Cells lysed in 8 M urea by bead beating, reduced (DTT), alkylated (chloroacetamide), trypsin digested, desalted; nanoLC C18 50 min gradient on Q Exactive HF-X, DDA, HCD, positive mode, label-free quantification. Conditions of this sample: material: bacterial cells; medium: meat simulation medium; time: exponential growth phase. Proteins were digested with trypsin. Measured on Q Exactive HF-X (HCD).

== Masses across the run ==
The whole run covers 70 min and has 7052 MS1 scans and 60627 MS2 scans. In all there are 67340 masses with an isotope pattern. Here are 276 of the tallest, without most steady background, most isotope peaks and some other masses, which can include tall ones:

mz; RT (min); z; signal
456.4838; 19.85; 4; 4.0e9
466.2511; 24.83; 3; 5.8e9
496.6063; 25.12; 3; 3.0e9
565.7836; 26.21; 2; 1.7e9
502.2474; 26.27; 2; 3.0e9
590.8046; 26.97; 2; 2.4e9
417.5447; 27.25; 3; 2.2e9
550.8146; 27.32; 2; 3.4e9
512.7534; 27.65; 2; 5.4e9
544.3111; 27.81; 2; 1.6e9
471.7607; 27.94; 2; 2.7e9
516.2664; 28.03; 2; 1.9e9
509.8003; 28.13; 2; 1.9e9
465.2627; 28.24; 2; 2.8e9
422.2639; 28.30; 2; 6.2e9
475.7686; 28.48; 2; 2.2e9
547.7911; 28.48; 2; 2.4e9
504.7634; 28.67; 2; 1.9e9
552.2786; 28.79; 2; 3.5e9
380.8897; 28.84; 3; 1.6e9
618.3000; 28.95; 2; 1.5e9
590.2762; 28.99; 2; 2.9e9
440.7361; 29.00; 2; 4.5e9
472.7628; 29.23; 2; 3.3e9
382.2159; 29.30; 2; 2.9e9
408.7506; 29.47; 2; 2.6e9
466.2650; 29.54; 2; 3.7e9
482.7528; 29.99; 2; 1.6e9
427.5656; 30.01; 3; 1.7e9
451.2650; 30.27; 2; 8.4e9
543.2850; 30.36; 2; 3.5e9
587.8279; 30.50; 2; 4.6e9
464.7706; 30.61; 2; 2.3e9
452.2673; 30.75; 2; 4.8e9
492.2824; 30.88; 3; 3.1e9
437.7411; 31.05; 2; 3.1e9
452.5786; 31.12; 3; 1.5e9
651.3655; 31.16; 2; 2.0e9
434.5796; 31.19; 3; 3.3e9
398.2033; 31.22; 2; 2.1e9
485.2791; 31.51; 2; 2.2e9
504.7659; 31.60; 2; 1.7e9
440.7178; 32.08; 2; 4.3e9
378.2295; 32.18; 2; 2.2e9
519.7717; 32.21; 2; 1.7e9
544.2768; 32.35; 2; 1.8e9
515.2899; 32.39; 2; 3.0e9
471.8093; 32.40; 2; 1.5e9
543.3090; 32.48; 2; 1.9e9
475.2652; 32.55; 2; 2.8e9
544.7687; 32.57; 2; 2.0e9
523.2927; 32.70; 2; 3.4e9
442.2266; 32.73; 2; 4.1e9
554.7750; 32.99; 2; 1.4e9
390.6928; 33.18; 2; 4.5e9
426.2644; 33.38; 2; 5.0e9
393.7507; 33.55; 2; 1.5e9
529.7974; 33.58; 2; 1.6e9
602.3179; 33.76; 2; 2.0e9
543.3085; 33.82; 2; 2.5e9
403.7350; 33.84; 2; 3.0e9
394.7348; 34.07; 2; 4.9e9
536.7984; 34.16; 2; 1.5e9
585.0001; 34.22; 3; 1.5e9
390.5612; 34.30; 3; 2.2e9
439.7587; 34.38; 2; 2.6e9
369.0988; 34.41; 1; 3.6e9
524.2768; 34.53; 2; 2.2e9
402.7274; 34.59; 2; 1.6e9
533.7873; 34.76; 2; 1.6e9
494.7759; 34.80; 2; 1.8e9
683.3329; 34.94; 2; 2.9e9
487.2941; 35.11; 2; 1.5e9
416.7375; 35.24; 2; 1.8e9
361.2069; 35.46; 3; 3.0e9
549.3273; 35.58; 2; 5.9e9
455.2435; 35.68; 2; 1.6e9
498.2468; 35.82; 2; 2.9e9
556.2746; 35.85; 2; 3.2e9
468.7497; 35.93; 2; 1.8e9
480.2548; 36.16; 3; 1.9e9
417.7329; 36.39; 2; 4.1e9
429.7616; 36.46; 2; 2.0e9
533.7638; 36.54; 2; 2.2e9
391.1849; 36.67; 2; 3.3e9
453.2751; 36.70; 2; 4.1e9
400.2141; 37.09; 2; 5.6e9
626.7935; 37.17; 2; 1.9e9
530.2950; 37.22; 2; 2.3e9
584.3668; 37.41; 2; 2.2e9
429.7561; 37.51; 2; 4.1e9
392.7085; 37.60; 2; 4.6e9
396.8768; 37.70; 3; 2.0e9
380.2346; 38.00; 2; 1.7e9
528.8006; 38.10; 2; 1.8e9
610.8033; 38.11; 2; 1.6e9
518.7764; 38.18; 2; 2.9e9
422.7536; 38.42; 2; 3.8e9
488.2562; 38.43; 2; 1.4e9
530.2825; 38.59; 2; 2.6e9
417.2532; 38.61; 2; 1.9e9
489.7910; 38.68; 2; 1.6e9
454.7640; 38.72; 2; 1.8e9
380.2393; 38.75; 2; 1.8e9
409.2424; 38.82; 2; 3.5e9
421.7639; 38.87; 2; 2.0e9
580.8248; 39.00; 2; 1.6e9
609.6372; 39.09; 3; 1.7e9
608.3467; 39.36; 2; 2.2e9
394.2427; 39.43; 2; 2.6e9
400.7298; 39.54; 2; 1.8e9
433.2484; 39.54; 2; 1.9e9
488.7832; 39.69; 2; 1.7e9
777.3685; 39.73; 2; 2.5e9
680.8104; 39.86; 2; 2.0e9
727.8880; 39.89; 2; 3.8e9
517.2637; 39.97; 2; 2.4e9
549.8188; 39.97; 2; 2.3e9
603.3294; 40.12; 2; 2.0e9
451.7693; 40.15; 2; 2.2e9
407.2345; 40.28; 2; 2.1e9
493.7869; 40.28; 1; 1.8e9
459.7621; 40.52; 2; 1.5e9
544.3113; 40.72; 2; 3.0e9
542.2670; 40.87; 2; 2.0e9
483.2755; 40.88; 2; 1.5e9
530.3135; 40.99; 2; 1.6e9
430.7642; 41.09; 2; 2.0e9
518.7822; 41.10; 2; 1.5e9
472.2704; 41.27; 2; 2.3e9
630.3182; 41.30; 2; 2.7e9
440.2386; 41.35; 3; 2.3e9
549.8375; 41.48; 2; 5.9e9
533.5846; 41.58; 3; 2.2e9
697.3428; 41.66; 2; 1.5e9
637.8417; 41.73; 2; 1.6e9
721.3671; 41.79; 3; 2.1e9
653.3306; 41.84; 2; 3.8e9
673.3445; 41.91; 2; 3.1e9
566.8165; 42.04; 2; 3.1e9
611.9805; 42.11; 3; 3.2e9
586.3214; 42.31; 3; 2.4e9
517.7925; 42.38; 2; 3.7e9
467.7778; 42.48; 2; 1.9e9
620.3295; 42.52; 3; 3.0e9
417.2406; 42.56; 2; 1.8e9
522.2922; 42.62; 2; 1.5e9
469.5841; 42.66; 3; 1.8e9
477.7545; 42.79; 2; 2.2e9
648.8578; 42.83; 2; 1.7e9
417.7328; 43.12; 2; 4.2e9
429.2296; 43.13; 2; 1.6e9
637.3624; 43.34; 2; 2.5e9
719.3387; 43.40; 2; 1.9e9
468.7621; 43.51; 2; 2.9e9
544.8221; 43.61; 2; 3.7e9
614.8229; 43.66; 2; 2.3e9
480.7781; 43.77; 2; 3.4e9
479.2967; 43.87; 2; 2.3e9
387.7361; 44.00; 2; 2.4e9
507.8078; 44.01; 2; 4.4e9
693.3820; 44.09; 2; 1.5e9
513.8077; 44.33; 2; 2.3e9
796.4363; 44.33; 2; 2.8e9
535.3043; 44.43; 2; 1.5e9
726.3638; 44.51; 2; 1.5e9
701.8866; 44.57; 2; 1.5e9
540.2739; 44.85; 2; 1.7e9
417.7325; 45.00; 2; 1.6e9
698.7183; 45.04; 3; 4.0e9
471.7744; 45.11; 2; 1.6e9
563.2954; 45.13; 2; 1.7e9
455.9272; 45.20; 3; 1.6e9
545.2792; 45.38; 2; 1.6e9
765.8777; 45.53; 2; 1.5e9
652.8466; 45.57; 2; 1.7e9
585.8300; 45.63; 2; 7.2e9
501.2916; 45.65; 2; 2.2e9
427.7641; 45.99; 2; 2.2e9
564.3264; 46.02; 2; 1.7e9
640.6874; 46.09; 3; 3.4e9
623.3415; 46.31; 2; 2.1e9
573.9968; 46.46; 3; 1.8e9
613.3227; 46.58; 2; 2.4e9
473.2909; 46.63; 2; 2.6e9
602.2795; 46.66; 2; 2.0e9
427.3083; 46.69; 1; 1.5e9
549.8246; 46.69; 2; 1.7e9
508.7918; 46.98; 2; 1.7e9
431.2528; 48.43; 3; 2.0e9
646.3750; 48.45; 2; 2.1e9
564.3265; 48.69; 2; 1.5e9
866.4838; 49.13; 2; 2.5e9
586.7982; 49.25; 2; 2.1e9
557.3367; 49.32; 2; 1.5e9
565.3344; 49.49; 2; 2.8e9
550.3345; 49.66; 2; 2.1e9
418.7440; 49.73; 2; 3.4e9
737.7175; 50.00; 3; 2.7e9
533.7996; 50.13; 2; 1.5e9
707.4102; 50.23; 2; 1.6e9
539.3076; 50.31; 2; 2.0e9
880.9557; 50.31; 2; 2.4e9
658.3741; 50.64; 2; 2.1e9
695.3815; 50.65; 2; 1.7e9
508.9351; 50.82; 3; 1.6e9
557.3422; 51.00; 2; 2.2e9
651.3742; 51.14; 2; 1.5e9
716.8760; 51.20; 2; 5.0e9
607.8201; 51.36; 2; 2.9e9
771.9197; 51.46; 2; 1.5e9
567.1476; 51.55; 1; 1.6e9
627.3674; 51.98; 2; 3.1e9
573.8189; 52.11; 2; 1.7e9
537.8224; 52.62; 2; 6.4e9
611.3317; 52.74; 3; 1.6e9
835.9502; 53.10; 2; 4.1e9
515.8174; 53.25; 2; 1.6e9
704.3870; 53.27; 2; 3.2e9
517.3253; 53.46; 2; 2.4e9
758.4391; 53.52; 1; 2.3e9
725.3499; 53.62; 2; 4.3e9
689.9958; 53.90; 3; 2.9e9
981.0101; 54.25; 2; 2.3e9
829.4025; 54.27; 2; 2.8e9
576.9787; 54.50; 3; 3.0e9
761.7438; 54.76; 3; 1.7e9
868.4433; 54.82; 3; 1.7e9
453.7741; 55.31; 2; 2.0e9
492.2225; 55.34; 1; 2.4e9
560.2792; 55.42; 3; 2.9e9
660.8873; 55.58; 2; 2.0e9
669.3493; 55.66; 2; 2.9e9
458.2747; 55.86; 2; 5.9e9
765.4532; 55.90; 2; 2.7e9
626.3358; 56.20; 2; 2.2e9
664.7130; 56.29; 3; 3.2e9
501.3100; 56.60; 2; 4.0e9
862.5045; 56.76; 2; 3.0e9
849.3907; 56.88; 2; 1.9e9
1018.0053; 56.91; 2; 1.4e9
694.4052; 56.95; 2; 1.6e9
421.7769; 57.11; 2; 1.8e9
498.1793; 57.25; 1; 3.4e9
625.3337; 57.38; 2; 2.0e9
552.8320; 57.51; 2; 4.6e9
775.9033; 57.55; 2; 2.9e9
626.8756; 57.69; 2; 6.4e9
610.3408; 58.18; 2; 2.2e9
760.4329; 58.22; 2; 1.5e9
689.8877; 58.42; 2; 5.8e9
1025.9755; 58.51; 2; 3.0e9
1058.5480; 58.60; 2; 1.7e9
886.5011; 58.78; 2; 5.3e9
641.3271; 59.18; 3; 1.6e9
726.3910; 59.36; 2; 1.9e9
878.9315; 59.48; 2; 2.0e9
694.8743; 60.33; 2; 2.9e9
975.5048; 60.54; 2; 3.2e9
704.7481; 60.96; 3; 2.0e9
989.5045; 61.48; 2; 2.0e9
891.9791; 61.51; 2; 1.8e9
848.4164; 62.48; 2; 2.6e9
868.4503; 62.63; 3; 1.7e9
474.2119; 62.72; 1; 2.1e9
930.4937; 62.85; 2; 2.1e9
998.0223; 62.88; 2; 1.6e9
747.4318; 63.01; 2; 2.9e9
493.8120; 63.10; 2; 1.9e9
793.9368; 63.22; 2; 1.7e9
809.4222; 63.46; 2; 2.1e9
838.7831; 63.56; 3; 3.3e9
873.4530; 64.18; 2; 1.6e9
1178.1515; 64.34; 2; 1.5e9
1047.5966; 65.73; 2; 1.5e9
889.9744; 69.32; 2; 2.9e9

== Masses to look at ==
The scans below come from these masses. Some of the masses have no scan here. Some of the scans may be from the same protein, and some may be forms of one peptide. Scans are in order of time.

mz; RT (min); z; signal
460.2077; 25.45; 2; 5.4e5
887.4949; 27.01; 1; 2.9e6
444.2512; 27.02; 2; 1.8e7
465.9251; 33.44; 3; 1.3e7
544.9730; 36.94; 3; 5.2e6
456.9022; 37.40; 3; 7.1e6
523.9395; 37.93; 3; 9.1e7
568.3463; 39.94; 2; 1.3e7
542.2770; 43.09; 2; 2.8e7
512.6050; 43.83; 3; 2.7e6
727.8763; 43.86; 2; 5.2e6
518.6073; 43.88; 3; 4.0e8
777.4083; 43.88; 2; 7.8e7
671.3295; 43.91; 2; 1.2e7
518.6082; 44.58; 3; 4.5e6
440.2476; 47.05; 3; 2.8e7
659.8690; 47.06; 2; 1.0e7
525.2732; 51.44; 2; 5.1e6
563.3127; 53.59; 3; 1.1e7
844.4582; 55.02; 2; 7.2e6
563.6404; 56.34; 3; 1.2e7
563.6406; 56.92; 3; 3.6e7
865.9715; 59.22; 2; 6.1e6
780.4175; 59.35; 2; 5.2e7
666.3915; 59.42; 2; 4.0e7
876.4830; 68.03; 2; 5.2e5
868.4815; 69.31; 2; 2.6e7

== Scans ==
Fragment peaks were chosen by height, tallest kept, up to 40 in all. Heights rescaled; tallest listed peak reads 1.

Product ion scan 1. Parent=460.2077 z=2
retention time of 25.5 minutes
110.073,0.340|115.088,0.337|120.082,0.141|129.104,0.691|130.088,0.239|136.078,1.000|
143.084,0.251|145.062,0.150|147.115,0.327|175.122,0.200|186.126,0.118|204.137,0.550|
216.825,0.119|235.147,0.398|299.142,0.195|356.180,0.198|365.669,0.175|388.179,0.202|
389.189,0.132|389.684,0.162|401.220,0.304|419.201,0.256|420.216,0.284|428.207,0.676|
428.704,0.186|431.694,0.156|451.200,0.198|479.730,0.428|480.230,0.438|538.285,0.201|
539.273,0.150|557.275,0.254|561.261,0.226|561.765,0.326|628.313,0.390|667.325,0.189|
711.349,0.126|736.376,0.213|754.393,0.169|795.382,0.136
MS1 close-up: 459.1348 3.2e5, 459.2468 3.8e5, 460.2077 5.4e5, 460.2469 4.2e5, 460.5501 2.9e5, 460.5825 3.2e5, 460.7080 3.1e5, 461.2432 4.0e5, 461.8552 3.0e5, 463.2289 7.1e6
Peak identities: [(147.115, "y1 +K"), (204.137, "y2 +G"), (420.216, "y4 +SE"), (557.275, "y5 +H"), (628.313, "y6 +A"), (388.179, "y7²⁺ +M(ox)"), (431.694, "y8²⁺ +S"), (145.062, "b2 +GS"), (129.104, "y1-H2O"), (130.088, "y1-NH3"), (186.126, "y2-H2O"), (711.349, "y7-CH4SO"), (356.180, "y7-CH4SO²⁺"), (299.142, "b4-CH4SO"), (428.207, "precursor-CH4SO²⁺"), (451.200, "precursor-H2O²⁺"), (110.073, "immonium H")]
Proposed peptides:
1) GSM(ox)AHSEGK [very strong]
Source protein: PTS system mannose-specific EIIAB component (KII88_09040, A0AB35G189)

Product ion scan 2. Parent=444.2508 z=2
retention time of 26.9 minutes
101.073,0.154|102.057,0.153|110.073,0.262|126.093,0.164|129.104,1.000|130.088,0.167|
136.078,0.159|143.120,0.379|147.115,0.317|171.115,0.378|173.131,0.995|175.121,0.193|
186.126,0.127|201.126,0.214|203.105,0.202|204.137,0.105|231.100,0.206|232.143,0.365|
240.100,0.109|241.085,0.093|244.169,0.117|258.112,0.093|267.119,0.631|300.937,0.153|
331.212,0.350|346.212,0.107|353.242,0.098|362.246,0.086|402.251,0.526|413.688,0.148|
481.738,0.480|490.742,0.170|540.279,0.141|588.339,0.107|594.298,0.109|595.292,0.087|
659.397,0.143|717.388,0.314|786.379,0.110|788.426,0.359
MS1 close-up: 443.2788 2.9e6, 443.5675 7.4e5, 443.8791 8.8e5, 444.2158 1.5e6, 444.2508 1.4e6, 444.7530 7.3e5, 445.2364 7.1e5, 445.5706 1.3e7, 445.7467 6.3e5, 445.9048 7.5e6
Peak identities: [(147.115, "y1 +K"), (346.212, "y3 +AQ"), (588.339, "y5 +EL"), (717.388, "y6 +E"), (788.426, "y7 +A"), (171.115, "b2 +VA"), (129.104, "y1-H2O"), (130.088, "y1-NH3"), (143.120, "a2"), (101.073, "immonium Q"), (102.057, "immonium E")]
Proposed peptides:
1) VAEELAQK [very strong]
Source protein: tRNA (guanine-N(1)-)-methyltransferase (trmD, A0ABM9V1U8)

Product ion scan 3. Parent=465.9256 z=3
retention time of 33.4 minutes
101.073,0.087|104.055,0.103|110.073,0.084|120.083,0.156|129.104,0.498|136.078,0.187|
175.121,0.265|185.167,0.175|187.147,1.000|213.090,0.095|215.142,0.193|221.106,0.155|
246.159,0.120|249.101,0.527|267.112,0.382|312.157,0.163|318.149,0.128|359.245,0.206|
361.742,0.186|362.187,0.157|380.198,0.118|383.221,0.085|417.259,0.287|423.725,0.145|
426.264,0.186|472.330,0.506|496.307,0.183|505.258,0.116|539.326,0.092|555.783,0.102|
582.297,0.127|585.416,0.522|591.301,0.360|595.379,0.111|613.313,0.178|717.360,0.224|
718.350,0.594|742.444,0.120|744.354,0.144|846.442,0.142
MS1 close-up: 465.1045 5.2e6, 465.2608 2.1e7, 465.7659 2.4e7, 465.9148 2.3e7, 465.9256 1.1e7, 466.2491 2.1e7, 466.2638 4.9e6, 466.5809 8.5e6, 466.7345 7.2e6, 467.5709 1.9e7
Peak identities: [(613.313, "y6"), (744.354, "y7 +M"), (539.326, "b5"), (383.221, "b7-H2O²⁺"), (104.055, "immonium M"), (110.073, "immonium H")]
Proposed peptides:
1) KVPDVLMSGNHAK [strong]
Source protein: tRNA (guanine-N(1)-)-methyltransferase (trmD, A0ABM9V1U8)

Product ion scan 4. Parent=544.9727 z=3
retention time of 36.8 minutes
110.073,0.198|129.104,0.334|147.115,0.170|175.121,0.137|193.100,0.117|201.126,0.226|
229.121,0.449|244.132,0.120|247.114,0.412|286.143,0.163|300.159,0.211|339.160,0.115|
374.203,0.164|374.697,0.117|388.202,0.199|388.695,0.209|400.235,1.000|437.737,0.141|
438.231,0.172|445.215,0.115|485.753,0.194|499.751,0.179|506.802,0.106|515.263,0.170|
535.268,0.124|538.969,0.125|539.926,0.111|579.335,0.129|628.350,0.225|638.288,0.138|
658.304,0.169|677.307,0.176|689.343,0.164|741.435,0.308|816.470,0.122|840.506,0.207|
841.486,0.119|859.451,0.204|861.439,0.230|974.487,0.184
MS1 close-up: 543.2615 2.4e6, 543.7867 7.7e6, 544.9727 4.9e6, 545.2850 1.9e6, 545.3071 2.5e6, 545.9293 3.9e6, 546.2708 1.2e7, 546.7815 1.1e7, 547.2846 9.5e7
Peak identities: [(175.121, "y1 +R"), (400.235, "y4 +PAG"), (515.263, "y5 +D"), (628.350, "y6 +L"), (741.435, "y7 +L"), (840.506, "y8 +V"), (677.307, "b7-NH3"), (339.160, "b7-NH3²⁺"), (388.202, "b8-H2O²⁺"), (388.695, "b8-NH3²⁺"), (437.737, "b9-H2O²⁺"), (438.231, "b9-NH3²⁺"), (538.969, "precursor-H2O³⁺"), (201.126, "LD-CO internal"), (229.121, "LD internal"), (244.132, "DK internal"), (110.073, "immonium H")]
Proposed peptides:
1) QAGDKGHVVLLDPAGR [strong]
Source protein: tRNA (guanine-N(1)-)-methyltransferase (trmD, A0ABM9V1U8)

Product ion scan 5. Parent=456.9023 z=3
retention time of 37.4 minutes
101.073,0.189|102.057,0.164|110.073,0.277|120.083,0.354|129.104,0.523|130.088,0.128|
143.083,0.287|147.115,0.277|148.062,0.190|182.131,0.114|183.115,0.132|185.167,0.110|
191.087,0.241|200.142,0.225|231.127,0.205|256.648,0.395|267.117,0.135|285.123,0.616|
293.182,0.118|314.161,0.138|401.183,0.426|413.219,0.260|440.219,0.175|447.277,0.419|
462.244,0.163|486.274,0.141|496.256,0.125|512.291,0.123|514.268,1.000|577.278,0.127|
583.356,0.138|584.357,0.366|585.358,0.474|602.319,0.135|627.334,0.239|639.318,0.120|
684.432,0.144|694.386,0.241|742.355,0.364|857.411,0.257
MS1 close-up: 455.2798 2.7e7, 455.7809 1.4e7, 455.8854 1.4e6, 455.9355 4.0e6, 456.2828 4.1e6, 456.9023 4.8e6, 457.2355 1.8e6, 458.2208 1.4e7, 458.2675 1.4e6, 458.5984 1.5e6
Peak identities: [(148.062, "y1 +E"), (285.123, "y2 +H"), (413.219, "y3 +K"), (512.291, "y4 +V"), (256.648, "y4²⁺"), (314.161, "y5²⁺ +D"), (401.183, "b3 +ERD"), (514.268, "b4 +L"), (857.411, "b7 +LDD"), (496.256, "b4-H2O"), (602.319, "b10-H2O²⁺"), (102.057, "a1"), (486.274, "a4"), (110.073, "immonium H")]
Proposed peptides:
1) ERDLLDDVKHE [very strong]
Source protein: tRNA (guanine-N(1)-)-methyltransferase (trmD, A0ABM9V1U8)

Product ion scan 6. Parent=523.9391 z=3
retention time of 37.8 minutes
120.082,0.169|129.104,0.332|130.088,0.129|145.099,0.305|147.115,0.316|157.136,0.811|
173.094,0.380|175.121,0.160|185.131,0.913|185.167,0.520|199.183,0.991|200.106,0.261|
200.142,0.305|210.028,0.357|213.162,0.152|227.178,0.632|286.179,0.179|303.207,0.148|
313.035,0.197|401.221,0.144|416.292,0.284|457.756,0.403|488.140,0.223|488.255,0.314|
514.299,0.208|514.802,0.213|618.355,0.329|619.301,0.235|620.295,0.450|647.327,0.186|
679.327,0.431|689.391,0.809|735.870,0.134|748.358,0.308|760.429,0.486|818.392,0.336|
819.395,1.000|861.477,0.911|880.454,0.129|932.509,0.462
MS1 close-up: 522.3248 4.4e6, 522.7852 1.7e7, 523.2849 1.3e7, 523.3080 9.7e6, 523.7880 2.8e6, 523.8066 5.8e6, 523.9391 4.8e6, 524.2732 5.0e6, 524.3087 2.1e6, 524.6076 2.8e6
Peak identities: [(147.115, "y1 +K"), (880.454, "y8"), (679.327, "y12²⁺"), (735.870, "y13²⁺ +L"), (213.162, "b2 +VL"), (129.104, "y1-H2O"), (130.088, "y1-NH3"), (647.327, "y12-CH4SO²⁺"), (185.167, "a2"), (120.082, "immonium F")]
Proposed peptides:
1) VLSM(ox)DKTDVAAFEK [strong]
Source protein: PTS system mannose-specific EIIAB component (KII88_09040, A0AB35G189)
Probably co-isolated: IATAASDLGVK (2+), giving b2 185.131, b3 286.179, y3 303.207, y4 416.292, y6 618.355, y7 689.391, y8 760.429, y9 861.477

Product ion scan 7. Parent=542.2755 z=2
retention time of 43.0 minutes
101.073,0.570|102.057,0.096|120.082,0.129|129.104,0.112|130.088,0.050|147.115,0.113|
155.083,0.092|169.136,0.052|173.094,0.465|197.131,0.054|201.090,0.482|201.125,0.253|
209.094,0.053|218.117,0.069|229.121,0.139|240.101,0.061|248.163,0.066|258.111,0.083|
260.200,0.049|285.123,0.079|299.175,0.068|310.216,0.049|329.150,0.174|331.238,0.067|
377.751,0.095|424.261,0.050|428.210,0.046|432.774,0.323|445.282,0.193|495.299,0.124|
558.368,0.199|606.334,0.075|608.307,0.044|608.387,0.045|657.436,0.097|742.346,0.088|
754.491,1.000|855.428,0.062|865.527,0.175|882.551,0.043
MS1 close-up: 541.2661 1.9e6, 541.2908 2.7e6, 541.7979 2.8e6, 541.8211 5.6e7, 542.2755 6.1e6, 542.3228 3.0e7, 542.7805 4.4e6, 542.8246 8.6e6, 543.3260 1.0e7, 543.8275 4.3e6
Peak identities: [(285.123, "y2 +HE"), (742.346, "y6"), (855.428, "y7 +L"), (229.121, "b2 +DL"), (201.125, "a2"), (102.057, "immonium E")]
Proposed peptides:
1) DLLDDVKHE [strong]
Source protein: tRNA (guanine-N(1)-)-methyltransferase (trmD, A0ABM9V1U8)
Probably co-isolated: AEQPVLNALK (2+), giving y1 147.115, b2 201.090, y2 260.200, b3 329.150, y3 331.238, y4 445.282, y5 558.368, y6 657.436, y7 754.491, y8 882.551

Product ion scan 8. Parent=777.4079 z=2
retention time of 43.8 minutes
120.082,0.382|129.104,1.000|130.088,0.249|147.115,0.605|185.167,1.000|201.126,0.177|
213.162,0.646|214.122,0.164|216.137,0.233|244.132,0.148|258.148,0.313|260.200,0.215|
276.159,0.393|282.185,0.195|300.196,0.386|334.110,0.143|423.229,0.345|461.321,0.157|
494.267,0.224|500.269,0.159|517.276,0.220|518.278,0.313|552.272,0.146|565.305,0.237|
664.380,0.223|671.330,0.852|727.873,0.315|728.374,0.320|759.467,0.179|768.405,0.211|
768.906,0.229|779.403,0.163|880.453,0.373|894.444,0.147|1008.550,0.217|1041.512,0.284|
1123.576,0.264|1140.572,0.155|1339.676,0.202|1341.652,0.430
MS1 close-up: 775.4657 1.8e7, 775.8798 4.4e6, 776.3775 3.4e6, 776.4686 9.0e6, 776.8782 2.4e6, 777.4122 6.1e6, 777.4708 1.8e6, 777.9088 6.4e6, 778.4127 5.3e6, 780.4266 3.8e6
Compared with scan 6, this peptide measures about 15.99 Da lighter. The peaks in common include that scan's b2, y1 and y8. Shifted by that mass, divided by the ion's charge: that scan's y12²⁺ to 671.330, y13²⁺ to 727.873.
Peak identities: [(147.115, "y1 +K"), (276.159, "y2 +E"), (423.229, "y3 +F"), (494.267, "y4 +A"), (565.305, "y5 +A"), (664.380, "y6 +V"), (779.403, "y7 +D"), (880.453, "y8 +T"), (1008.550, "y9 +K"), (1123.576, "y10 +D"), (1341.652, "y12 +SM"), (671.330, "y12²⁺"), (727.873, "y13²⁺ +L"), (213.162, "b2 +VL"), (300.196, "b3 +S"), (129.104, "y1-H2O"), (130.088, "y1-NH3"), (258.148, "y2-H2O"), (282.185, "b3-H2O"), (185.167, "a2"), (768.405, "precursor-H2O²⁺"), (201.126, "LS internal"), (216.137, "DK-CO internal"), (244.132, "DK internal"), (334.110, "SMD internal"), (120.082, "immonium F"), (728.374, "y13²⁺ M+1"), (768.906, "precursor-H2O²⁺ M+1")]
Proposed peptides:
1) VLSMDKTDVAAFEK [very strong]
Source protein: PTS system mannose-specific EIIAB component (KII88_09040, A0AB35G189)

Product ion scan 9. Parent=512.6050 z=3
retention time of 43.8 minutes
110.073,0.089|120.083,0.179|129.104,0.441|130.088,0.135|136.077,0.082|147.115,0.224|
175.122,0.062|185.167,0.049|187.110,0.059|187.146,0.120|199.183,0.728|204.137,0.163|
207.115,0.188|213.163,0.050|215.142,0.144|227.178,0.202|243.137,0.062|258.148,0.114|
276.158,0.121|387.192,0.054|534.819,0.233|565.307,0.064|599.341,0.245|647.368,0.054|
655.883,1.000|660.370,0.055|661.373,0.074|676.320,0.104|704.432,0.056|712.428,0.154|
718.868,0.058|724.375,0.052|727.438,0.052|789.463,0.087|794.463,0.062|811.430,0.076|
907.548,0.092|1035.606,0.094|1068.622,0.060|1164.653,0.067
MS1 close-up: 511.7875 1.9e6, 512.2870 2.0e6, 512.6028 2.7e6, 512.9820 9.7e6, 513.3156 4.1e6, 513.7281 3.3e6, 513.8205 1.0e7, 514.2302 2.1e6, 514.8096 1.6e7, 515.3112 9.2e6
Peak identities: [(147.115, "y1 +K"), (276.158, "y2 +E"), (565.307, "y5 +AAF"), (718.868, "y13²⁺"), (213.163, "b2 +VL"), (129.104, "y1-H2O"), (130.088, "y1-NH3"), (258.148, "y2-H2O"), (185.167, "a2"), (120.083, "immonium F")]
Proposed peptides:
1) VLSMDKT(-h2o)DVAAFEK [very weak]
2) VLS(-h2o)MDKTDVAAFEK [very weak]
3) VLSMD(-h2o)KTDVAAFEK [very weak]
4) VLSMDKTD(-h2o)VAAFEK [very weak]
Source protein: PTS system mannose-specific EIIAB component (KII88_09040, A0AB35G189), if the peptide is right

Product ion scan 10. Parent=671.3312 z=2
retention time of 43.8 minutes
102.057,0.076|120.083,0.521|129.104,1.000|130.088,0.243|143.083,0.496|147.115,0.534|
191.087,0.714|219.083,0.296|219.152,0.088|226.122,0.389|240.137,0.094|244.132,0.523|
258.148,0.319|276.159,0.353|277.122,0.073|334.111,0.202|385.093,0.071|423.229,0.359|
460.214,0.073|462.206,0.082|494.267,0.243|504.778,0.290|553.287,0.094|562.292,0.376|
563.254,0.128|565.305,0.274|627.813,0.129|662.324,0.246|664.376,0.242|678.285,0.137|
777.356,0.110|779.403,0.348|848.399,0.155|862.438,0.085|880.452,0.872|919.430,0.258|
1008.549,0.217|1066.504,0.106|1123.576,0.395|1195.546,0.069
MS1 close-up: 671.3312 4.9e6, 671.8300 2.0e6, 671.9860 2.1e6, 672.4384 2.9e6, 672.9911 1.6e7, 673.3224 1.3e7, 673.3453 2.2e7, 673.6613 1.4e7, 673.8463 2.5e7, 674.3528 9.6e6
Relative to scan 8, the neutral mass is about 212.15 Da lighter. The two peak together, so the shorter may have broken off the longer in the ion source. Recurring here: that scan's y3, y4, y5, y6, y7, y8, y9 and y10.
Peak identities: [(147.115, "y1 +K"), (276.159, "y2 +E"), (423.229, "y3 +F"), (494.267, "y4 +A"), (565.305, "y5 +A"), (664.376, "y6 +V"), (779.403, "y7 +D"), (880.452, "y8 +T"), (1008.549, "y9 +K"), (504.778, "y9²⁺"), (1123.576, "y10 +D"), (562.292, "y10²⁺"), (627.813, "y11²⁺ +M"), (219.083, "b2 +SM"), (334.111, "b3 +D"), (462.206, "b4 +K"), (563.254, "b5 +T"), (678.285, "b6 +D"), (777.356, "b7 +V"), (848.399, "b8 +A"), (919.430, "b9 +A"), (460.214, "b9²⁺"), (1066.504, "b10 +F"), (1195.546, "b11 +E"), (129.104, "y1-H2O"), (130.088, "y1-NH3"), (258.148, "y2-H2O"), (862.438, "y8-H2O"), (553.287, "y10-H2O²⁺"), (191.087, "a2"), (662.324, "precursor-H2O²⁺"), (143.083, "AA internal"), (244.132, "DK internal"), (277.122, "FE internal"), (102.057, "immonium E"), (120.083, "immonium F")]
Proposed peptides:
1) SMDKTDVAAFEK [very strong]
Source protein: PTS system mannose-specific EIIAB component (KII88_09040, A0AB35G189)

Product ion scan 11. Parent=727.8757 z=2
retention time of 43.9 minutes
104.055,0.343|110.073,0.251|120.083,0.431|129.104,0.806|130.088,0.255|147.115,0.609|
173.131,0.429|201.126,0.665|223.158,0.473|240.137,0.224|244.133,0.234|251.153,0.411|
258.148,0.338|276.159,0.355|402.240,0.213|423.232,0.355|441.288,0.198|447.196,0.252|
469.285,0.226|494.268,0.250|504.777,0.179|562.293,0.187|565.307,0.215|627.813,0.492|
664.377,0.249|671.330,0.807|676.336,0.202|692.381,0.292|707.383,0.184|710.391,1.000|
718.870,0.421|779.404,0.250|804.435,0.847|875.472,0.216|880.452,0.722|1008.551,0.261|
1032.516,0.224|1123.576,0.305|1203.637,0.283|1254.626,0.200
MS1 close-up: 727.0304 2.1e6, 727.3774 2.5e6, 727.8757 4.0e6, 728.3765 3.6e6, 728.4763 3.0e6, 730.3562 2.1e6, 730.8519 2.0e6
Relative to scan 8, this peptide measures about 99.06 Da lighter. The peaks in common include that scan's y4, y5, y6, y7, y8, y9, y10 and y12²⁺. Shifted by that mass: scan 8's b3 to 201.126 (b2 here).
Peak identities: [(147.115, "y1 +K"), (276.159, "y2 +E"), (423.232, "y3 +F"), (494.268, "y4 +A"), (565.307, "y5 +A"), (664.377, "y6 +V"), (779.404, "y7 +D"), (880.452, "y8 +T"), (1008.551, "y9 +K"), (504.777, "y9²⁺"), (1123.576, "y10 +D"), (562.293, "y10²⁺"), (1254.626, "y11 +M"), (627.813, "y11²⁺"), (671.330, "y12²⁺ +S"), (201.126, "b2 +LS"), (447.196, "b4 +MD"), (676.336, "b6 +KT"), (1032.516, "b10"), (129.104, "y1-H2O"), (130.088, "y1-NH3"), (258.148, "y2-H2O"), (173.131, "a2"), (718.870, "precursor-H2O²⁺"), (244.133, "DK internal"), (104.055, "immonium M"), (120.083, "immonium F")]
Proposed peptides:
1) LSMDKTDVAAFEK [very strong]
Source protein: PTS system mannose-specific EIIAB component (KII88_09040, A0AB35G189)

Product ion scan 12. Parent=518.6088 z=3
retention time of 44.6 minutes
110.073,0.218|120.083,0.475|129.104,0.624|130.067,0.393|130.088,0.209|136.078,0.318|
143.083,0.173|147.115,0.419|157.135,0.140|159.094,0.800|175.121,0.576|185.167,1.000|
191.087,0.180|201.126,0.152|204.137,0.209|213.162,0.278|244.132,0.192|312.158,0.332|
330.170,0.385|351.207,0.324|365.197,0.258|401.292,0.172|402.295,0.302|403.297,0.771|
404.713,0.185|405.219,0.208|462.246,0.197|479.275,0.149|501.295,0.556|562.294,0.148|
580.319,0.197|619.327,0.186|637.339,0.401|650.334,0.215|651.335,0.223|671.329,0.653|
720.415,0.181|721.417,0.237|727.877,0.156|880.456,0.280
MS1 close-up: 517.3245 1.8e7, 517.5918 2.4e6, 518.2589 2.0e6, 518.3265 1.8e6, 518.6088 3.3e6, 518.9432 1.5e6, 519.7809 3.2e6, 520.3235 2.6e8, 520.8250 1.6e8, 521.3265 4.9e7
The same neutral mass as scan 8, at another charge. The peaks in common include scan 8's b2, y1, y8, y12²⁺ and y13²⁺.
Peak identities: [(147.115, "y1 +K"), (880.456, "y8"), (562.294, "y10²⁺ +DK"), (671.329, "y12²⁺ +SM"), (727.877, "y13²⁺ +L"), (213.162, "b2 +VL"), (129.104, "y1-H2O"), (130.088, "y1-NH3"), (130.067, "y2-NH3²⁺"), (405.219, "y3-H2O"), (185.167, "a2"), (120.083, "immonium F")]
Proposed peptides:
1) VLSMDKTDVAAFEK [strong]
Source protein: PTS system mannose-specific EIIAB component (KII88_09040, A0AB35G189)

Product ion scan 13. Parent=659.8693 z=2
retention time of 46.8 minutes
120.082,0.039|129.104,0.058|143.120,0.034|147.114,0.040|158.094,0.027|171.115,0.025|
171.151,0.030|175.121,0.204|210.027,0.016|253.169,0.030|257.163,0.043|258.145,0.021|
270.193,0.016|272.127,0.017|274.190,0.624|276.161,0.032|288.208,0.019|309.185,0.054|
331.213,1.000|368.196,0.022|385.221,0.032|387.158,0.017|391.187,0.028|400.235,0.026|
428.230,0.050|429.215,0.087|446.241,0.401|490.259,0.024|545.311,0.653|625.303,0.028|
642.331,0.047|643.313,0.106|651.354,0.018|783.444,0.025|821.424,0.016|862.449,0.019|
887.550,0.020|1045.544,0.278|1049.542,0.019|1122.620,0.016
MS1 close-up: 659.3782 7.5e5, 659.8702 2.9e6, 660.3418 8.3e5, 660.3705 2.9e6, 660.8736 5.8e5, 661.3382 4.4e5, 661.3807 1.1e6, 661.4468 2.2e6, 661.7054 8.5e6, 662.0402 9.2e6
Peak identities: [(175.121, "y1 +R"), (274.190, "y2 +V"), (821.424, "y7"), (1049.542, "y9 +DL"), (270.193, "b2 +LR"), (385.221, "b3 +D"), (783.444, "b7"), (1045.544, "b9 +FD"), (158.094, "y1-NH3"), (257.163, "y2-NH3"), (253.169, "b2-NH3"), (368.196, "b3-NH3"), (651.354, "precursor-NH3²⁺"), (120.082, "immonium F")]
Proposed peptides:
1) LRDLGVEFDVR [very strong]
Source protein: PTS system mannose-specific EIIAB component (KII88_09040, A0AB35G189)

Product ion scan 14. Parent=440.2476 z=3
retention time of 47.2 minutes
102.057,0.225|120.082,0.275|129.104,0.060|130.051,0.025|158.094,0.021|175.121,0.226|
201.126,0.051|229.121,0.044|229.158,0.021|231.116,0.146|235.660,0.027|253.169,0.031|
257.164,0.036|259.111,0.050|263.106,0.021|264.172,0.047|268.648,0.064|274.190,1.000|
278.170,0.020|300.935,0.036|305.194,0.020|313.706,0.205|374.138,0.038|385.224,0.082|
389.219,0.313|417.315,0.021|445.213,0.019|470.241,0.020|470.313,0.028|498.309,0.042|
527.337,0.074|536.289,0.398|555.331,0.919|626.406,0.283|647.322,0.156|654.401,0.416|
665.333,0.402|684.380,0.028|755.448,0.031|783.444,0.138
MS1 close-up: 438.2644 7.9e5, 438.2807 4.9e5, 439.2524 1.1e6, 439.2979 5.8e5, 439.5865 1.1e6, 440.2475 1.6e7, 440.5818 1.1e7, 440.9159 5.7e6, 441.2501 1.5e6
Same neutral mass as scan 13, at another charge and at about the same time. Shared peaks include that scan's b3, b7, y1 and y2.
Peak identities: [(175.121, "y1 +R"), (274.190, "y2 +V"), (389.219, "y3 +D"), (536.289, "y4 +F"), (268.648, "y4²⁺"), (665.333, "y5 +E"), (385.224, "b3 +LRD"), (498.309, "b4 +L"), (555.331, "b5 +G"), (278.170, "b5²⁺"), (654.401, "b6 +V"), (783.444, "b7 +E"), (158.094, "y1-NH3"), (257.164, "y2-NH3"), (647.322, "y5-H2O"), (253.169, "b2-NH3"), (470.313, "a4"), (527.337, "a5"), (626.406, "a6"), (755.448, "a7"), (201.126, "DL-CO internal"), (229.121, "DL internal"), (263.106, "FD internal"), (102.057, "immonium E"), (120.082, "immonium F")]
Proposed peptides:
1) LRDLGVEFDVR [very strong]
Source protein: PTS system mannose-specific EIIAB component (KII88_09040, A0AB35G189)

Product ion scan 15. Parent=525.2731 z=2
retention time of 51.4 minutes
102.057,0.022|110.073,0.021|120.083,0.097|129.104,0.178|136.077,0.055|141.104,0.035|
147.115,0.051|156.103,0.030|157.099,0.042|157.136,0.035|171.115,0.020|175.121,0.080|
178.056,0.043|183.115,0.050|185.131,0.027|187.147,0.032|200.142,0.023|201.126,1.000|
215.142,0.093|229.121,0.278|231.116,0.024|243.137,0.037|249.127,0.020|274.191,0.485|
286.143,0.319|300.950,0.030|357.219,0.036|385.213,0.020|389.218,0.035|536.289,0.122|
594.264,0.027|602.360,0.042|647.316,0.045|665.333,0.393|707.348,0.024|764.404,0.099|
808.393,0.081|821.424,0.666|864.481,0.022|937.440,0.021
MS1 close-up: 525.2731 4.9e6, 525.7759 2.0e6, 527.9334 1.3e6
Against scan 14, this peptide measures about 269.19 Da lighter. The peaks in common include scan 14's y1, y2, y3, y4 and y5. Shifted by that mass: scan 14's b4 to 229.121 (b2 here), b5 to 286.143 (b3 here), b6 to 385.213 (b4 here).
Peak identities: [(175.121, "y1 +R"), (274.191, "y2 +V"), (389.218, "y3 +D"), (536.289, "y4 +F"), (665.333, "y5 +E"), (764.404, "y6 +V"), (821.424, "y7 +G"), (229.121, "b2 +DL"), (286.143, "b3 +G"), (385.213, "b4 +V"), (647.316, "y5-H2O"), (201.126, "a2"), (357.219, "a4"), (129.104, "GV-CO internal"), (157.099, "GV internal"), (171.115, "LG internal"), (102.057, "immonium E"), (120.083, "immonium F")]
Proposed peptides:
1) DLGVEFDVR [very strong]
Source protein: PTS system mannose-specific EIIAB component (KII88_09040, A0AB35G189)

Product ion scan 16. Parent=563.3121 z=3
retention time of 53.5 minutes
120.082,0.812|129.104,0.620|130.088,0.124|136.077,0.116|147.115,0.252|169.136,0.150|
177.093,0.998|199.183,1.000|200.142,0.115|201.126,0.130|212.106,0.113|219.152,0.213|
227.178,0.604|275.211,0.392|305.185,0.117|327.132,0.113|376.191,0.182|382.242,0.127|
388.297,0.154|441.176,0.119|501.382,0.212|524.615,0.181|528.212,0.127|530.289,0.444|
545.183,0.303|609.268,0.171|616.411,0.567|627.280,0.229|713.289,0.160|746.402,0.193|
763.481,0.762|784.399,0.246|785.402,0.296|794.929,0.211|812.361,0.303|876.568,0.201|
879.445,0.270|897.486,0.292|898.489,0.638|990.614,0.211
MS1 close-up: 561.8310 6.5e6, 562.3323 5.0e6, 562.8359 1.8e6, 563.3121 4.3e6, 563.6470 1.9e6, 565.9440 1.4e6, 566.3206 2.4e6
Peak identities: [(147.115, "y1 +K"), (275.211, "y2 +K"), (388.297, "y3 +I"), (501.382, "y4 +L"), (616.411, "y5 +D"), (763.481, "y6 +F"), (382.242, "y6²⁺"), (876.568, "y7 +L"), (990.614, "y8 +N"), (746.402, "y13²⁺"), (794.929, "y14²⁺ +P"), (530.289, "y14³⁺"), (627.280, "b6"), (812.361, "b8 +AN"), (129.104, "y1-H2O"), (130.088, "y1-NH3"), (609.268, "b6-H2O"), (169.136, "a2"), (199.183, "LI-CO internal"), (212.106, "PN internal"), (227.178, "LI internal"), (327.132, "PND internal"), (376.191, "LFD internal"), (441.176, "PNDN internal"), (528.212, "PNDNS internal"), (120.082, "immonium F")]
Proposed peptides:
1) VPNDNSANLFDLIKK [very strong]
Source protein: PTS system mannose-specific EIIAB component (KII88_09040, A0AB35G189)

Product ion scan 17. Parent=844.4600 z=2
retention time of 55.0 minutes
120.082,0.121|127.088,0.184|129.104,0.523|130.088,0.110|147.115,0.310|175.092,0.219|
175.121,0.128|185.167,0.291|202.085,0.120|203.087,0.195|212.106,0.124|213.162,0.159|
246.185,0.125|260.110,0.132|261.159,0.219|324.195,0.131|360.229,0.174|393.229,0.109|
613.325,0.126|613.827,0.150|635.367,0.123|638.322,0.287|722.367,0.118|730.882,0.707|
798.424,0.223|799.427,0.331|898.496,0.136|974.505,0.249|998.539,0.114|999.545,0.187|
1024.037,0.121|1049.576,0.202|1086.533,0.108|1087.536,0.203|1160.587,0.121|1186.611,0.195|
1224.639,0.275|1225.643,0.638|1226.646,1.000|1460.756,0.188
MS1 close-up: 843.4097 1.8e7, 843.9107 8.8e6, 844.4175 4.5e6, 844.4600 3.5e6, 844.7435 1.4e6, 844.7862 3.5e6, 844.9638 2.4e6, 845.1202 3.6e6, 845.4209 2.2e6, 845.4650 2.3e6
Peak identities: [(147.115, "y1 +K"), (635.367, "y5"), (1460.756, "y13"), (730.882, "y13²⁺"), (129.104, "y1-H2O"), (130.088, "y1-NH3"), (722.367, "y13-NH3²⁺"), (120.082, "immonium F")]
Proposed peptides:
1) KVPNDNSANLFDLIK [weak]
Source protein: PTS system mannose-specific EIIAB component (KII88_09040, A0AB35G189), if the peptide is right

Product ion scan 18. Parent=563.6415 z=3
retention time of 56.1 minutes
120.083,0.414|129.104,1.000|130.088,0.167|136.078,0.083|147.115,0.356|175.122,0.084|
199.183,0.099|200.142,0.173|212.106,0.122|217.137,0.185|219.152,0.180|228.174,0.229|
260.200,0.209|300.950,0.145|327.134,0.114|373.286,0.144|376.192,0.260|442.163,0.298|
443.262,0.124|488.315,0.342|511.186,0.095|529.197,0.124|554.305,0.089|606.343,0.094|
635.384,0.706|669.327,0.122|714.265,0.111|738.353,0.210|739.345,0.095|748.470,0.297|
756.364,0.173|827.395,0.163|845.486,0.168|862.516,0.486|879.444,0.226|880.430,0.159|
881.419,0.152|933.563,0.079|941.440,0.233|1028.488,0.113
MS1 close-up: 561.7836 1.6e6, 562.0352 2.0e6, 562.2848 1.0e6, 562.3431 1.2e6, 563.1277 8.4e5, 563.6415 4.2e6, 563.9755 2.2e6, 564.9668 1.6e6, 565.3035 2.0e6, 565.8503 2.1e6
Peak identities: [(147.115, "y1 +K"), (260.200, "y2 +I"), (373.286, "y3 +L"), (488.315, "y4 +D"), (635.384, "y5 +F"), (748.470, "y6 +L"), (862.516, "y7 +N"), (228.174, "b2 +KV"), (554.305, "b5 +PND"), (669.327, "b6 +N(deam)"), (756.364, "b7 +S"), (827.395, "b8 +A"), (941.440, "b9 +N"), (129.104, "y1-H2O"), (130.088, "y1-NH3"), (845.486, "y7-NH3"), (738.353, "b7-H2O"), (212.106, "PN internal"), (327.134, "PND internal"), (376.192, "LFD internal"), (442.163, "PNDN(deam) internal"), (529.197, "PNDN(deam)S internal"), (120.083, "immonium F")]
Proposed peptides:
1) KVPNDN(deam)SANLFDLIK [strong]
2) KVPN(deam)DNSANLFDLIK [very weak]
Source protein: PTS system mannose-specific EIIAB component (KII88_09040, A0AB35G189)

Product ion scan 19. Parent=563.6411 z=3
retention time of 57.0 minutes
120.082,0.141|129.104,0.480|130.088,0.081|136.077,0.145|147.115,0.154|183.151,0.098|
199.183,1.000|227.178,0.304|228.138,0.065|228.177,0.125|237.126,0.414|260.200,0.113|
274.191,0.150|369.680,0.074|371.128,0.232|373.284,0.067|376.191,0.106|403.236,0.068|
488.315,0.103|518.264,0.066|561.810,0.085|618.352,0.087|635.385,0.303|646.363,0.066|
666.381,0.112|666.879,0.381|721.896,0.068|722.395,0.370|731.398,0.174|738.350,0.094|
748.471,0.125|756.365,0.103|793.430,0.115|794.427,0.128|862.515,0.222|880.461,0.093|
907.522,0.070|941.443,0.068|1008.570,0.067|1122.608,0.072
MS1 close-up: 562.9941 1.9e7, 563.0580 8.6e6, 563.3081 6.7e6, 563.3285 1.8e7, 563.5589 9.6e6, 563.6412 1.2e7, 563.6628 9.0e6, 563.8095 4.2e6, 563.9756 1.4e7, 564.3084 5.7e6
The same precursor as scan 18. Recurring here: that scan's b9, y1, y2, y3, y4, y5, y6 and y7.
Peak identities: [(147.115, "y1 +K"), (260.200, "y2 +I"), (373.284, "y3 +L"), (488.315, "y4 +D"), (635.385, "y5 +F"), (748.471, "y6 +L"), (862.515, "y7 +N"), (228.177, "b2 +KV"), (756.365, "b7"), (941.443, "b9 +AN"), (129.104, "y1-H2O"), (130.088, "y1-NH3"), (738.350, "b7-H2O"), (369.680, "b7-H2O²⁺"), (376.191, "LFD internal"), (120.082, "immonium F")]
Proposed peptides:
1) KVPNDN(deam)SANLFDLIK [weak]
2) KVPN(deam)DNSANLFDLIK [weak]
Source protein: PTS system mannose-specific EIIAB component (KII88_09040, A0AB35G189)

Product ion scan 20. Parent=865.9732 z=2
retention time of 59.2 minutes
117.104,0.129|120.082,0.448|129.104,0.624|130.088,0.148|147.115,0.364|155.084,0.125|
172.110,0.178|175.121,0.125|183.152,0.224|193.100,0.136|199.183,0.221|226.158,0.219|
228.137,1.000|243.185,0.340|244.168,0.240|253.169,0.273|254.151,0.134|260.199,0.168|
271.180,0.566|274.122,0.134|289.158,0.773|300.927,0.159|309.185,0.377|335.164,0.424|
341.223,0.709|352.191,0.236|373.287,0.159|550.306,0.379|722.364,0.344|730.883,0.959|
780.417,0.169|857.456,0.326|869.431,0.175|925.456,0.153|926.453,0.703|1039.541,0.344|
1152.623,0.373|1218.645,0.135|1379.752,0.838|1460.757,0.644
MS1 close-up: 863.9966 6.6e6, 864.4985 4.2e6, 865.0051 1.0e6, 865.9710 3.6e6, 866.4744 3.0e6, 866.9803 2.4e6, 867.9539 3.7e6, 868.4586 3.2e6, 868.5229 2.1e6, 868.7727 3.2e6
Peak identities: [(147.115, "y1 +K"), (260.199, "y2 +I"), (373.287, "y3 +L"), (1460.757, "y13"), (730.883, "y13²⁺"), (780.417, "y14²⁺ +V"), (172.110, "b1 +(carb)-K"), (271.180, "b2 +V"), (129.104, "y1-H2O"), (130.088, "y1-NH3"), (722.364, "y13-NH3²⁺"), (253.169, "b2-H2O"), (254.151, "b2-NH3"), (243.185, "a2"), (857.456, "precursor-NH3²⁺"), (120.082, "immonium F")]
Proposed peptides:
1) (carb)-KVPNDNSANLFDLIK [weak]
Source protein: PTS system mannose-specific EIIAB component (KII88_09040, A0AB35G189), if the peptide is right

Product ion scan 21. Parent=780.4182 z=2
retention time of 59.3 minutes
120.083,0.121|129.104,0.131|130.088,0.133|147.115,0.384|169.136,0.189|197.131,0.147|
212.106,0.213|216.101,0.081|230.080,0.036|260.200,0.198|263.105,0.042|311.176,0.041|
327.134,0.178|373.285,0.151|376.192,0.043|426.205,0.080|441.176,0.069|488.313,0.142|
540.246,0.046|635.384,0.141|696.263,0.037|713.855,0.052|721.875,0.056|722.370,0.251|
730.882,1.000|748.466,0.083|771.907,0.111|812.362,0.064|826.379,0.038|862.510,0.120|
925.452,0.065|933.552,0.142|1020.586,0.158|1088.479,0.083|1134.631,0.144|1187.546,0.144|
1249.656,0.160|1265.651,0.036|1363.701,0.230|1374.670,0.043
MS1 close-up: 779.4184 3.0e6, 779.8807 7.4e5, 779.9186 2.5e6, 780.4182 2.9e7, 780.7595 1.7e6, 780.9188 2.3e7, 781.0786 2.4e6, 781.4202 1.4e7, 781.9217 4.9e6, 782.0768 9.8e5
Against scan 16, this peptide measures about 128.09 Da lighter. The peaks in common include scan 16's b8 and y1. Shifted by that mass: that scan's y3 to 260.200 (y2 here), y4 to 373.285 (y3 here), y5 to 488.313 (y4 here), y6 to 635.384 (y5 here), y7 to 748.466 (y6 here).
Peak identities: [(147.115, "y1 +K"), (260.200, "y2 +I"), (373.285, "y3 +L"), (488.313, "y4 +D"), (635.384, "y5 +F"), (748.466, "y6 +L"), (862.510, "y7 +N"), (933.552, "y8 +A"), (1020.586, "y9 +S"), (1134.631, "y10 +N"), (1249.656, "y11 +D"), (1363.701, "y12 +N"), (730.882, "y13²⁺ +P"), (197.131, "b2 +VP"), (311.176, "b3 +N"), (426.205, "b4 +D"), (540.246, "b5 +N"), (812.362, "b8 +SAN"), (925.452, "b9 +L"), (1187.546, "b11 +FD"), (129.104, "y1-H2O"), (130.088, "y1-NH3"), (721.875, "y13-H2O²⁺"), (722.370, "y13-NH3²⁺"), (169.136, "a2"), (771.907, "precursor-NH3²⁺"), (212.106, "PN internal"), (230.080, "ND internal"), (263.105, "FD internal"), (327.134, "PND internal"), (376.192, "LFD internal"), (441.176, "PNDN internal"), (120.083, "immonium F")]
Proposed peptides:
1) VPNDNSANLFDLIK [very strong]
Source protein: PTS system mannose-specific EIIAB component (KII88_09040, A0AB35G189)

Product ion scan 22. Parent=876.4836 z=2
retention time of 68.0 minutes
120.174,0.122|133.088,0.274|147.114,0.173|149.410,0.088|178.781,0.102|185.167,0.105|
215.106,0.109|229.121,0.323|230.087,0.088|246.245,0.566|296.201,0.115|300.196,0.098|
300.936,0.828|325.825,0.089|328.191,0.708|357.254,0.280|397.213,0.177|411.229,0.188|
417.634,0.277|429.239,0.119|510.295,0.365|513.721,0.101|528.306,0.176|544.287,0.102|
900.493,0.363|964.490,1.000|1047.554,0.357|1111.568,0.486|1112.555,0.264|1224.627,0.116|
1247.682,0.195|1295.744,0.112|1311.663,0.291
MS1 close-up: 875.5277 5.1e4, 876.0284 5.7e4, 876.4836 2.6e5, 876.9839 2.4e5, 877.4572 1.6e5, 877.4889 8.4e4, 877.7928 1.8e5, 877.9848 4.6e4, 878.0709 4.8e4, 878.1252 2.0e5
Peak identities: [(147.114, "y1 +K"), (357.254, "y3 +PL"), (964.490, "y8"), (1111.568, "y9 +F"), (1224.627, "y10 +L"), (1311.663, "y11 +S"), (229.121, "b2 +ID"), (328.191, "b3 +V"), (528.306, "b5 +LS"), (900.493, "y8-CH4SO"), (1247.682, "y11-CH4SO"), (510.295, "b5-H2O"), (300.196, "a3"), (215.106, "DV internal")]
Proposed peptides:
1) IDVLSLFPDM(ox)FTPLK [very strong]
Source protein: tRNA (guanine-N(1)-)-methyltransferase (trmD, A0ABM9V1U8)

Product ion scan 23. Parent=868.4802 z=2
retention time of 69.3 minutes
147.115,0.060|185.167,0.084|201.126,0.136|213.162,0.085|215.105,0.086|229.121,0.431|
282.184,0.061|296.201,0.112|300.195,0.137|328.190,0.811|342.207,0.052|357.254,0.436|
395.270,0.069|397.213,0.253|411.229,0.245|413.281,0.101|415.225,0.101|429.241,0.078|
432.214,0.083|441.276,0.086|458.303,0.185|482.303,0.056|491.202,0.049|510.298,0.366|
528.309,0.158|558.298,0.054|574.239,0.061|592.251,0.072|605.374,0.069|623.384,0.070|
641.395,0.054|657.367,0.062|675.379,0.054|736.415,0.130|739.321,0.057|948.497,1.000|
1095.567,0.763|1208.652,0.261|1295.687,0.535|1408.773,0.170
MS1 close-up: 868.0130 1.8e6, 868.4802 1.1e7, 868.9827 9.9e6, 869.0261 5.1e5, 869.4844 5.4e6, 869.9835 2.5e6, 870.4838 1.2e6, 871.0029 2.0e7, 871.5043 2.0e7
Against scan 22, the neutral mass is about 16.01 Da lighter. Recurring here: that scan's b2, b3, b5, y1 and y3. Moved by the same mass: that scan's y8 to 948.497, y9 to 1095.567.
Peak identities: [(147.115, "y1 +K"), (357.254, "y3 +PL"), (458.303, "y4 +T"), (605.374, "y5 +F"), (736.415, "y6 +M"), (948.497, "y8 +PD"), (1095.567, "y9 +F"), (1208.652, "y10 +L"), (1295.687, "y11 +S"), (1408.773, "y12 +L"), (229.121, "b2 +ID"), (328.190, "b3 +V"), (441.276, "b4 +L"), (528.309, "b5 +S"), (641.395, "b6 +L"), (510.298, "b5-H2O"), (623.384, "b6-H2O"), (201.126, "a2"), (300.195, "a3"), (413.281, "a4"), (185.167, "VL-CO internal"), (213.162, "VL internal"), (215.105, "DV internal"), (415.225, "DVLS internal"), (491.202, "FPDM internal"), (592.251, "PDMFT internal")]
Proposed peptides:
1) IDVLSLFPDMFTPLK [very strong]
Source protein: tRNA (guanine-N(1)-)-methyltransferase (trmD, A0ABM9V1U8)

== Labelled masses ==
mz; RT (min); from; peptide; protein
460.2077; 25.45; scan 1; GSM(ox)AHSEGK; PTS system mannose-specific EIIAB component (A0AB35G189)
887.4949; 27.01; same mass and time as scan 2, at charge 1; VAEELAQK; trmD
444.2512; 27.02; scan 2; VAEELAQK; trmD
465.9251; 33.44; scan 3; KVPDVLMSGNHAK; trmD
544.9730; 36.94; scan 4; QAGDKGHVVLLDPAGR; trmD
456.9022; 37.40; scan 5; ERDLLDDVKHE; trmD
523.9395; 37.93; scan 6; VLSM(ox)DKTDVAAFEK; PTS system mannose-specific EIIAB component (A0AB35G189)
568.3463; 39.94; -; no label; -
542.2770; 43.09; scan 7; DLLDDVKHE; trmD
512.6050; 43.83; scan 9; VLSMDKT(-h2o)DVAAFEK (only a guess); PTS system mannose-specific EIIAB component (A0AB35G189), if the peptide is right
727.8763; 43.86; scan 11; LSMDKTDVAAFEK; PTS system mannose-specific EIIAB component (A0AB35G189)
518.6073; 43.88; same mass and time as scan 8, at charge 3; VLSMDKTDVAAFEK; PTS system mannose-specific EIIAB component (A0AB35G189)
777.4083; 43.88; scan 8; VLSMDKTDVAAFEK; PTS system mannose-specific EIIAB component (A0AB35G189)
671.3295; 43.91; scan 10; SMDKTDVAAFEK; PTS system mannose-specific EIIAB component (A0AB35G189)
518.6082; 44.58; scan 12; VLSMDKTDVAAFEK; PTS system mannose-specific EIIAB component (A0AB35G189)
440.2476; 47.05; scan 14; LRDLGVEFDVR; PTS system mannose-specific EIIAB component (A0AB35G189)
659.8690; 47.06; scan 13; LRDLGVEFDVR; PTS system mannose-specific EIIAB component (A0AB35G189)
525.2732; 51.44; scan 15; DLGVEFDVR; PTS system mannose-specific EIIAB component (A0AB35G189)
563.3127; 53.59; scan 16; VPNDNSANLFDLIKK; PTS system mannose-specific EIIAB component (A0AB35G189)
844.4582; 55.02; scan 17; KVPNDNSANLFDLIK (uncertain); PTS system mannose-specific EIIAB component (A0AB35G189), if the peptide is right
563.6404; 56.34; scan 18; KVPNDN(deam)SANLFDLIK (site uncertain); PTS system mannose-specific EIIAB component (A0AB35G189)
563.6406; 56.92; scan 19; KVPNDN(deam)SANLFDLIK (site uncertain); PTS system mannose-specific EIIAB component (A0AB35G189)
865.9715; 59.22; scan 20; (carb)-KVPNDNSANLFDLIK (only a guess); PTS system mannose-specific EIIAB component (A0AB35G189), if the peptide is right
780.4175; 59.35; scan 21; VPNDNSANLFDLIK; PTS system mannose-specific EIIAB component (A0AB35G189)
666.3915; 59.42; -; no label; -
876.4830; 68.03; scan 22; IDVLSLFPDM(ox)FTPLK; trmD
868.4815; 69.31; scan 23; IDVLSLFPDMFTPLK; trmD

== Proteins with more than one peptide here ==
- Scans 1, 6, 8, 10, 11, 12, 13, 14, 15, 16, 18, 19 and 21: 9 peptides of PTS system mannose-specific EIIAB component (KII88_09040, A0AB35G189). These scans cover residues 258-266 and 272-312 of its 316 residues. Scans 9, 17 and 20 may belong here too.
- Scans 2, 3, 4, 5, 7, 22 and 23: 6 peptides of tRNA (guanine-N(1)-)-methyltransferase (trmD, A0ABM9V1U8). These scans cover residues 3-17, 76-91, 97-104, 189-201 and 231-241 of its 241 residues.